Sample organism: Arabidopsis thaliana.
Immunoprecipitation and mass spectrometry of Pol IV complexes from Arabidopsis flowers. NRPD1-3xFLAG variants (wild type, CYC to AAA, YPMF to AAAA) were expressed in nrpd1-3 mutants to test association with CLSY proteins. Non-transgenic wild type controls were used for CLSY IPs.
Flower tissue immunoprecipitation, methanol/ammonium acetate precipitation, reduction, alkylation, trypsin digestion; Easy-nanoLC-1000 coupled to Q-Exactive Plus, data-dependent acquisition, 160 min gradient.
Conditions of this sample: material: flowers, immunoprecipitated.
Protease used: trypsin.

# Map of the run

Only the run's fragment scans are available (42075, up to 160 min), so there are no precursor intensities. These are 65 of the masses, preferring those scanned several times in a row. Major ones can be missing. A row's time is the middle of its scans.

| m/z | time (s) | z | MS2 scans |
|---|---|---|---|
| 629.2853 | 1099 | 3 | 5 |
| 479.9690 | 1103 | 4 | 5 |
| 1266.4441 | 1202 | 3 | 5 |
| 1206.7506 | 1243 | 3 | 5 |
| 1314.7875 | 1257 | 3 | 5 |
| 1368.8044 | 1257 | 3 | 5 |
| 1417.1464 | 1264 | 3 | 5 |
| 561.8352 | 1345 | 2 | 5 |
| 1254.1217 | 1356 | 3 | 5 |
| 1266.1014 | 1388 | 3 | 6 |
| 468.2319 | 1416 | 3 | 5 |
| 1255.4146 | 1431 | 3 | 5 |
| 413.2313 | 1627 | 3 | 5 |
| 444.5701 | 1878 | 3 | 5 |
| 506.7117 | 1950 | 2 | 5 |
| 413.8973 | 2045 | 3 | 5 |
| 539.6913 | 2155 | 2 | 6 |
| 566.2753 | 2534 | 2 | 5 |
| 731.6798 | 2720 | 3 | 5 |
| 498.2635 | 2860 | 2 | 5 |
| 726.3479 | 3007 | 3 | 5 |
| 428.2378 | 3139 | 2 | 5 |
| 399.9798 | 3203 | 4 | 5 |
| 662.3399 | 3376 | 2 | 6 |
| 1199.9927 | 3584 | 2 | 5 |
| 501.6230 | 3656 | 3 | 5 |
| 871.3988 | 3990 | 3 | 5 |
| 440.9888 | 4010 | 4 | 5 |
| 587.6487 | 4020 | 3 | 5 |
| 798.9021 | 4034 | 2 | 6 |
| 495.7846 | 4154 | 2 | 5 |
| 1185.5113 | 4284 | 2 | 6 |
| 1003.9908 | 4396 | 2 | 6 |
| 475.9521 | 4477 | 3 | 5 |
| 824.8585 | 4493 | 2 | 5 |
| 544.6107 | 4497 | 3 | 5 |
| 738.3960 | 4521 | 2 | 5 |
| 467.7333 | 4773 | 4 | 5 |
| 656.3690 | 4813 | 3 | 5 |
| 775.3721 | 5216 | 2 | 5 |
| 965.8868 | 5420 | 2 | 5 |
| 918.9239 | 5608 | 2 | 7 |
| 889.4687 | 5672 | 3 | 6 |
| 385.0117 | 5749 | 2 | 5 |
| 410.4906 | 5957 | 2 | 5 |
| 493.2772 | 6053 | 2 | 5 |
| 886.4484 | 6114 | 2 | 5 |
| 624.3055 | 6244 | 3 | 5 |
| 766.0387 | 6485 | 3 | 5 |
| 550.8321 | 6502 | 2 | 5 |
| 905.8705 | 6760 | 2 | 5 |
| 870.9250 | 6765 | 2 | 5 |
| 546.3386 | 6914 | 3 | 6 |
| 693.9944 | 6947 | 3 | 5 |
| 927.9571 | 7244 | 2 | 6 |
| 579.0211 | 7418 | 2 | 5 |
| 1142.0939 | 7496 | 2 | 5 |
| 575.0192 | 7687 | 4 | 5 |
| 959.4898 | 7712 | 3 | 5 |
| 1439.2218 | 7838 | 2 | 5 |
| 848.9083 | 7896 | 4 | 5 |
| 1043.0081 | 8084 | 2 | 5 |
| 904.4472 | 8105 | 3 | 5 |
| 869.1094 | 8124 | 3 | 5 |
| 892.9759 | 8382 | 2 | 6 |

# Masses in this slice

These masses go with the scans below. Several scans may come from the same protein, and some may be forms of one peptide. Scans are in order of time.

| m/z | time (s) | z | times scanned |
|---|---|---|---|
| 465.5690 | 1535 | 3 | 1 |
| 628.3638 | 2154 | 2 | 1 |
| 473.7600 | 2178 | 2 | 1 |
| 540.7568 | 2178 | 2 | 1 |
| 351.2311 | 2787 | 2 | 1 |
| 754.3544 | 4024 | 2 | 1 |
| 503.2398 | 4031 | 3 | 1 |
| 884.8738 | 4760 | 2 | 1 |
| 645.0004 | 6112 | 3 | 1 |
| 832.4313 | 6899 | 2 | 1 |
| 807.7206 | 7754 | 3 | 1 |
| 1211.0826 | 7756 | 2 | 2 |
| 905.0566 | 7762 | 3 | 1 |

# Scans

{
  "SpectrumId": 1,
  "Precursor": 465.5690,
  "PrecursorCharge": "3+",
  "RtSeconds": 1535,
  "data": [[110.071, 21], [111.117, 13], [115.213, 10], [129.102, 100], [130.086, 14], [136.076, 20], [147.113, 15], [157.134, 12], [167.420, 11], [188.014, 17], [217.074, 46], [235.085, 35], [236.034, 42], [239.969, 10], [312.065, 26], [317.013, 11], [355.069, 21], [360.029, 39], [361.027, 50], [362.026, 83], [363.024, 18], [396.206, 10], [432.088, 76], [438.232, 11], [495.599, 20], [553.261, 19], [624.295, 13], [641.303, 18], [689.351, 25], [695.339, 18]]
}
Matched peaks: 147.11 is y1; 438.23 is y3; 553.26 is y4; 624.30 is y5; 695.34 is y6; 641.30 is y12^2; 129.10 is y1-18; 130.09 is y1-17; 157.13 is a2; 136.08 is immonium Y
First choice: IAKANSDAADYQK
Confidence: 0.99

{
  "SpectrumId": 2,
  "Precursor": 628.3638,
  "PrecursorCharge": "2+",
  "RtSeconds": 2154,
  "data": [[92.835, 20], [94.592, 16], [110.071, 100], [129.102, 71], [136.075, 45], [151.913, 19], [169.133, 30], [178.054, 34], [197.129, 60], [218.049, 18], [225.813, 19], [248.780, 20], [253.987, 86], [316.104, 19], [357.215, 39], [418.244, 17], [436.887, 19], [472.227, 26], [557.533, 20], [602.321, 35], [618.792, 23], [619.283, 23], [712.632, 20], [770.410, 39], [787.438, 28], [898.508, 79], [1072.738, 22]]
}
Matched peaks: 357.22 is y4; 602.32 is b6; 770.41 is b8; 898.51 is b9
First choice: SRLSSAPAKPVAA at M+1
Confidence: 0.50
Lower-ranked matches: something unlisted (0.50)

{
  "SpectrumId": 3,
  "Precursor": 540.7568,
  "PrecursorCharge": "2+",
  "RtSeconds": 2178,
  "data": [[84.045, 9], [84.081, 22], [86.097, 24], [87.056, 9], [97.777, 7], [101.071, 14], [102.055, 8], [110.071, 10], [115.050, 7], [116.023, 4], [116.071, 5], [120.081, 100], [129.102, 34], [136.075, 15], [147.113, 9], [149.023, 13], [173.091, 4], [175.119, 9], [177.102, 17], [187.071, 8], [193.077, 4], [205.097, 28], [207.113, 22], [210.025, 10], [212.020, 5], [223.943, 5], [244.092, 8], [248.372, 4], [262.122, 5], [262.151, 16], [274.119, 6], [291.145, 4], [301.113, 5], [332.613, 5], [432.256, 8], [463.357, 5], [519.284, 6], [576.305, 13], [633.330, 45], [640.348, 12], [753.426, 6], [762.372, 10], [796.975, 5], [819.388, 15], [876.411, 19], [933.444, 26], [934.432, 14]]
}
Matched peaks: 175.12 is y1; 262.15 is y2; 432.26 is y4; 519.28 is y5; 576.31 is y6; 633.33 is y7; 762.37 is y8; 819.39 is y9; 876.41 is y10; 933.44 is y11; 205.10 is b2; 262.12 is b3; 177.10 is a2; 87.06 is int(GG-28); 115.05 is int(GG); 187.07 is int(GE); 244.09 is int(GGE); 301.11 is int(GGGE); 84.05 is immonium E-18; 102.06 is immonium E; 120.08 is immonium F
First choice: FGGGEGGSAVSR
Confidence: 0.99

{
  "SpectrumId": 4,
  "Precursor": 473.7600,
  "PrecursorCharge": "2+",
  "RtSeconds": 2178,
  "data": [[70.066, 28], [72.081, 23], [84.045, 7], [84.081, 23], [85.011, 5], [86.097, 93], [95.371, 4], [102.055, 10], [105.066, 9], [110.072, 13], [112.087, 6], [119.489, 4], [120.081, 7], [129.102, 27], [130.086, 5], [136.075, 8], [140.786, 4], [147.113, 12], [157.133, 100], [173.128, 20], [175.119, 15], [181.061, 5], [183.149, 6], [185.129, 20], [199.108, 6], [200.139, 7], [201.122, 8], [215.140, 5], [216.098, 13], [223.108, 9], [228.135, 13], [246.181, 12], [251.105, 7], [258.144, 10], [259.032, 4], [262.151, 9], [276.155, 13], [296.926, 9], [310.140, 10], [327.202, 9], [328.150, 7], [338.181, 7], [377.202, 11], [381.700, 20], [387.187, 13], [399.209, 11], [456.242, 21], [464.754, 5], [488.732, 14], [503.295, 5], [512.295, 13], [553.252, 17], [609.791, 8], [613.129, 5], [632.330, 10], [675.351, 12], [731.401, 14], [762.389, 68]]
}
Matched peaks: 175.12 is y1; 262.15 is y2; 399.21 is y3; 512.30 is y4; 675.35 is y5; 338.18 is y5^2; 762.39 is y6; 381.70 is y6^2; 185.13 is b2; 157.13 is a2; 464.75 is p-18^2; 173.13 is int(IS-28); 201.12 is int(IS); 223.11 is int(SY-28); 251.11 is int(SY); 86.10 is immonium L/I; 110.07 is immonium H; 112.09 is immonium R-17; 136.08 is immonium Y
First choice: AISYLHSR
Confidence: 0.99

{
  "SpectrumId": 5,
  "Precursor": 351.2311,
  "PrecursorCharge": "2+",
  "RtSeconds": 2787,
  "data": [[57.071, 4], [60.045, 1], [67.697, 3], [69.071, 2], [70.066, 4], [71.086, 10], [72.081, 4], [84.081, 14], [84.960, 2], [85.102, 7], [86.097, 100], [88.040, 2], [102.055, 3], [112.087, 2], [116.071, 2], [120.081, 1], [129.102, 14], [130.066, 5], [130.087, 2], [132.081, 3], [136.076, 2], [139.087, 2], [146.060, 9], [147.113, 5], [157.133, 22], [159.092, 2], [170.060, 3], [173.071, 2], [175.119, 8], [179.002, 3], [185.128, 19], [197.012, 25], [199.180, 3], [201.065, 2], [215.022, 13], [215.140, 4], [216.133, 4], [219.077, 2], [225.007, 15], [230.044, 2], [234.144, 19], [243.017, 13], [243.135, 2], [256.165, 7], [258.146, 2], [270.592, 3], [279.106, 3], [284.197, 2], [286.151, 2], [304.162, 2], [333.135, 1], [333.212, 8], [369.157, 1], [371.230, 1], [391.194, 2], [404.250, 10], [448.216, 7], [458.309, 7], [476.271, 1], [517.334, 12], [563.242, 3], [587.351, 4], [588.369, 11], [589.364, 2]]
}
Matched peaks: 147.11 is y1; 234.14 is y2; 333.21 is y3; 404.25 is y4; 517.33 is y5; 588.37 is y6; 185.13 is b2; 129.10 is y1-18; 130.09 is y1-17; 216.13 is y2-18; 157.13 is a2; 256.17 is int(AIA); 258.15 is int(AVS); 284.20 is int(IAV); 371.23 is int(IAVS); 60.05 is immonium S; 72.08 is immonium V; 84.08 is immonium K-17; 86.10 is immonium L/I
First choice: LAIAVSK
Confidence: 0.95

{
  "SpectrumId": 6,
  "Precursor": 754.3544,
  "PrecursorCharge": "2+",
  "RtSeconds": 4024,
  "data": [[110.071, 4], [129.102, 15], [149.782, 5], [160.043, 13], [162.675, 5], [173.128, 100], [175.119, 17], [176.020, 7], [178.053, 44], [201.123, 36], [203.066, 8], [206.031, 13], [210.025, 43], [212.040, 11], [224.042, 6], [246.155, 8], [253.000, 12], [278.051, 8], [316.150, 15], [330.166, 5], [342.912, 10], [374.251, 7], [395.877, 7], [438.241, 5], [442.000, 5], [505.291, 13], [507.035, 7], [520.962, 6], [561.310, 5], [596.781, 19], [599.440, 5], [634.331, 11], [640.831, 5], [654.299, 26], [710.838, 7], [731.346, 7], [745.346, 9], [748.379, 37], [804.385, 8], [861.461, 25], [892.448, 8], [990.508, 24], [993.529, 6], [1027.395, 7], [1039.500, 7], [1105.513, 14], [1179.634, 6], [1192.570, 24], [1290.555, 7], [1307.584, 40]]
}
Matched peaks: 175.12 is y1; 246.16 is y2; 374.25 is y3; 505.29 is y4; 634.33 is y5; 748.38 is y6; 861.46 is y7; 990.51 is y8; 1192.57 is y10; 596.78 is y10^2; 1307.58 is y11; 654.30 is y11^2; 710.84 is y12^2; 201.12 is b2; 316.15 is b3; 731.35 is y6-17; 1290.56 is y11-17; 173.13 is a2; 745.35 is p-18^2; 203.07 is int(DS)
First choice: SLDSDEINEMKAR
Confidence: 0.99

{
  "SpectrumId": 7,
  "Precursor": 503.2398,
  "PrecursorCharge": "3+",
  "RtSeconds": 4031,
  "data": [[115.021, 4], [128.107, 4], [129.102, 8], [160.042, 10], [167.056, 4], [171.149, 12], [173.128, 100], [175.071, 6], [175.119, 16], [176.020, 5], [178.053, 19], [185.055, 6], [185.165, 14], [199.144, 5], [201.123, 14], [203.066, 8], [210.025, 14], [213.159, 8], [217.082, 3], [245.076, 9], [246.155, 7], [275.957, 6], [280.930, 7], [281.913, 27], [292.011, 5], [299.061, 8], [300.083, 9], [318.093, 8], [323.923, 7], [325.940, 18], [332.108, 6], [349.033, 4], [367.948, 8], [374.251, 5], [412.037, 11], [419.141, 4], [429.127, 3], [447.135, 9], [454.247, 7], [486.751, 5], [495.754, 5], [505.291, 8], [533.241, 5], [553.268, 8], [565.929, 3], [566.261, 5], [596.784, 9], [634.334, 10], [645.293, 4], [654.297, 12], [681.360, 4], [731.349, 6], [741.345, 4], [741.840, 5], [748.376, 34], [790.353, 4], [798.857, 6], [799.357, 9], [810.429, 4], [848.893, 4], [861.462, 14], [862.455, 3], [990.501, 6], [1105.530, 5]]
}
The same neutral mass as scan 6, in a different charge state and at about the same time. The peaks in common include scan 6's y3, y4, y5, y6, y7, y8, y10^2 and y11^2.
Matched peaks: 175.12 is y1; 246.16 is y2; 374.25 is y3; 505.29 is y4; 634.33 is y5; 748.38 is y6; 861.46 is y7; 990.50 is y8; 495.75 is y8^2; 1105.53 is y9; 553.27 is y9^2; 596.78 is y10^2; 654.30 is y11^2; 201.12 is b2; 731.35 is y6-17; 486.75 is y8-18^2; 645.29 is y11-18^2; 173.13 is a2; 175.07 is int(DS-28); 185.06 is int(DS-18); 203.07 is int(DS); 217.08 is int(DE-28); 245.08 is int(DE); 300.08 is int(DSD-18); 318.09 is int(DSD); 332.11 is int(SDE); 447.14 is int(DSDE)
First choice: SLDSDEINEMKAR
Confidence: 0.99

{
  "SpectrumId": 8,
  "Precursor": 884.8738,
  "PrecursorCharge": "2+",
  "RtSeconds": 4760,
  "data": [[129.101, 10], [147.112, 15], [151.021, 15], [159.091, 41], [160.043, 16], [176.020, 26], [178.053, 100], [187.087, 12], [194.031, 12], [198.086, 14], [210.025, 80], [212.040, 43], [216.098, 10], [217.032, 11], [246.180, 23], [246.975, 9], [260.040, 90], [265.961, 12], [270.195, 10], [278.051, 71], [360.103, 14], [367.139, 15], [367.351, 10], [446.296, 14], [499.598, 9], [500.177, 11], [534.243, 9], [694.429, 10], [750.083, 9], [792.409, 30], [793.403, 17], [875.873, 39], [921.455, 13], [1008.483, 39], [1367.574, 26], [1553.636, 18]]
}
Matched peaks: 147.11 is y1; 246.18 is y2; 446.30 is y4; 792.41 is y8; 921.46 is y9; 1008.48 is y10; 1367.57 is y13; 1553.64 is y14; 216.10 is b2; 129.10 is y1-18; 198.09 is b2-18; 500.18 is b4-17; 875.87 is p-18^2; 360.10 is int(DDE); 159.09 is immonium W
First choice: QSWDDESEGSSDSIVK
Confidence: 0.90

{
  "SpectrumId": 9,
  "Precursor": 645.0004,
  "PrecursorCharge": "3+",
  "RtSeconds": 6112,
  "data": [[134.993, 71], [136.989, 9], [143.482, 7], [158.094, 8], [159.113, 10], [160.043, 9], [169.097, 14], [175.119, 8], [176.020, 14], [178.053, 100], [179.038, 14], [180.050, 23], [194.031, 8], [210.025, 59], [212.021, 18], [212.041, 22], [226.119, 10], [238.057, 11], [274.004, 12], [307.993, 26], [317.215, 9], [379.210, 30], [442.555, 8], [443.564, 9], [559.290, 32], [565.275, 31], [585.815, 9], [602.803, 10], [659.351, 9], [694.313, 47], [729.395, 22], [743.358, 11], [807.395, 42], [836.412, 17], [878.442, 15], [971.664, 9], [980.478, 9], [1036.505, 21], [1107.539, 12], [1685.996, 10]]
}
Matched peaks: 175.12 is y1; 379.21 is y3; 565.28 is y5; 694.31 is y6; 807.40 is y7; 878.44 is y8; 1036.51 is y10; 1107.54 is y11; 602.80 is y12^2; 729.40 is b7; 158.09 is y1-17; 226.12 is int(PAG)
First choice: AVKEAMVPAGTALEADFGR
Confidence: 0.98

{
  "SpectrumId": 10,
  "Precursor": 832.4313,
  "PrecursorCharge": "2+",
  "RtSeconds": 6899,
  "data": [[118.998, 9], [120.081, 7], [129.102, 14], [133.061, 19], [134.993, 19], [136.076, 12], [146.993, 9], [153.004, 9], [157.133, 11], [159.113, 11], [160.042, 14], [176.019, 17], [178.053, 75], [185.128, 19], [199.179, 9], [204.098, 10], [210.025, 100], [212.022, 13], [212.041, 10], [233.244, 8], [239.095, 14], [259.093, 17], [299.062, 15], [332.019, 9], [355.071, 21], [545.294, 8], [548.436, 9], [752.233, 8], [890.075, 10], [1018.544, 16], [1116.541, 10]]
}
Matched peaks: 545.29 is y4; 1018.54 is b9; 129.10 is y1-18; 120.08 is immonium F; 136.08 is immonium Y
First choice: KAPPSFYQVTNHFK
Confidence: 0.60
Lower-ranked matches: something unlisted (0.40)

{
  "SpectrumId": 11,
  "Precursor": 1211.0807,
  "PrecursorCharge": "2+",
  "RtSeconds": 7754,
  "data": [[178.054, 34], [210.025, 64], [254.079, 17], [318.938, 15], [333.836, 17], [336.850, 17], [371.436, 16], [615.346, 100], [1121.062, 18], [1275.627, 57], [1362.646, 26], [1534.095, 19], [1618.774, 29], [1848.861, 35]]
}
Matched peaks: 615.35 is y5; 1275.63 is y11; 1362.65 is y12; 1618.77 is y14; 1848.86 is y16
First choice: WVSSITEQQSPSDVFDPELTR
Confidence: 0.90

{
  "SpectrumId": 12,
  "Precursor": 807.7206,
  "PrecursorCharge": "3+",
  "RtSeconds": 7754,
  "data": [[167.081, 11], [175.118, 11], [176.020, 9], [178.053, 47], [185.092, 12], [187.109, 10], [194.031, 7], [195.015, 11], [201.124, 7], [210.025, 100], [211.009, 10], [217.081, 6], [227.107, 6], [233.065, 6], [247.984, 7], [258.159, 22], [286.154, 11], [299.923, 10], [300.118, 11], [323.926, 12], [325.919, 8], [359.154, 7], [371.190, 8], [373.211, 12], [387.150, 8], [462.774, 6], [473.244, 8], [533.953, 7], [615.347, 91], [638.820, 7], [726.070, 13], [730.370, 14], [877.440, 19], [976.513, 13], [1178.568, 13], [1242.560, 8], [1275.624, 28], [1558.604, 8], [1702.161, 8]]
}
Matched peaks: 175.12 is y1; 615.35 is y5; 730.37 is y6; 877.44 is y7; 976.51 is y8; 1178.57 is y10; 1275.62 is y11; 286.15 is b2; 258.16 is a2; 300.12 is int(PSD); 359.15 is int(TEQ); 387.15 is int(SPSD)
First choice: WVSSITEQQSPSDVFDPELTR
Confidence: 0.90

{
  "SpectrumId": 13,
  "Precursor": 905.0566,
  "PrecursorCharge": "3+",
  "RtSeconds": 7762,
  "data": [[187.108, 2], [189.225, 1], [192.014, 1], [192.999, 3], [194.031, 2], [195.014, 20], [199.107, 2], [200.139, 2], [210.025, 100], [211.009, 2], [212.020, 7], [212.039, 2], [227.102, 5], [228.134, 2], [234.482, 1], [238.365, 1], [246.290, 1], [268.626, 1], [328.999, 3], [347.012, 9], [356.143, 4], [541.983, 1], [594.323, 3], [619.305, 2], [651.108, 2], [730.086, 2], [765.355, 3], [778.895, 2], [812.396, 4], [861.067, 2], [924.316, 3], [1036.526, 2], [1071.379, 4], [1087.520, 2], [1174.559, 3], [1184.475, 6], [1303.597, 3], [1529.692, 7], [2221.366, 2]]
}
Matched peaks: 594.32 is y5; 812.40 is y7; 1087.52 is y9; 1174.56 is y10; 1303.60 is y11; 1529.69 is y13; 765.36 is y13^2; 924.32 is b8; 1071.38 is b9; 1184.48 is b10
First choice: GC[Carbamidomethyl]SC[Carbamidomethyl]TKDDFLPEESFQSMGNYLK
Confidence: 0.90

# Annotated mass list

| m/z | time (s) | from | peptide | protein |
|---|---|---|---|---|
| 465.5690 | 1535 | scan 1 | IAKANSDAADYQK | RPS6B (or a close relative) |
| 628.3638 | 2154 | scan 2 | SRLSSAPAKPVAA at M+1 (uncertain) | RPS6B, if the peptide is right |
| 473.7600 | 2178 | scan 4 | AISYLHSR | At5g16590 (or a close relative) |
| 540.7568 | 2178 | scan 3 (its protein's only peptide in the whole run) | FGGGEGGSAVSR | XYLT (rests on one peptide) |
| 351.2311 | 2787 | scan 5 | LAIAVSK | Transmembrane protein (F4JLQ2) |
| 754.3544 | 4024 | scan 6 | SLDSDEINEMKAR | CAT1 |
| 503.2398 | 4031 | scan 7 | SLDSDEINEMKAR | CAT1 |
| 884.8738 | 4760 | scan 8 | QSWDDESEGSSDSIVK | Transmembrane protein (F4JLQ2) |
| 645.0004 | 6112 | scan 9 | AVKEAMVPAGTALEADFGR | Transmembrane protein (F4JLQ2) |
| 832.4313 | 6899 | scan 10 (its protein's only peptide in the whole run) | KAPPSFYQVTNHFK (uncertain) | DNA ligase IV (A0A178UJH2), if the peptide is right (rests on one peptide) |
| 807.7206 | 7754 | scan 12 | WVSSITEQQSPSDVFDPELTR | At5g16590 |
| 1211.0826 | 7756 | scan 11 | WVSSITEQQSPSDVFDPELTR | At5g16590 |
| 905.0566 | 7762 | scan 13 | GC[Carbamidomethyl]SC[Carbamidomethyl]TKDDFLPEESFQSMGNYLK | CAT1 |

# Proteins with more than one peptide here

- Scans 4, 11 and 12: 2 peptides of Probable inactive receptor kinase At5g16590 (At5g16590, Q9FMD7). These scans cover residues 453-460 and 553-573 of its 625 residues. 1 of the peptides could also come from a close relative.
- Scans 5, 8 and 9: 3 peptides of Transmembrane protein (DL4130C, F4JLQ2). These scans cover residues 149-167, 414-420 and 480-495 of its 820 residues.
- Scans 6, 7 and 13: 2 peptides of Cationic amino acid transporter 1 (CAT1, Q84MA5). These scans cover residues 14-36 and 53-65 of its 594 residues.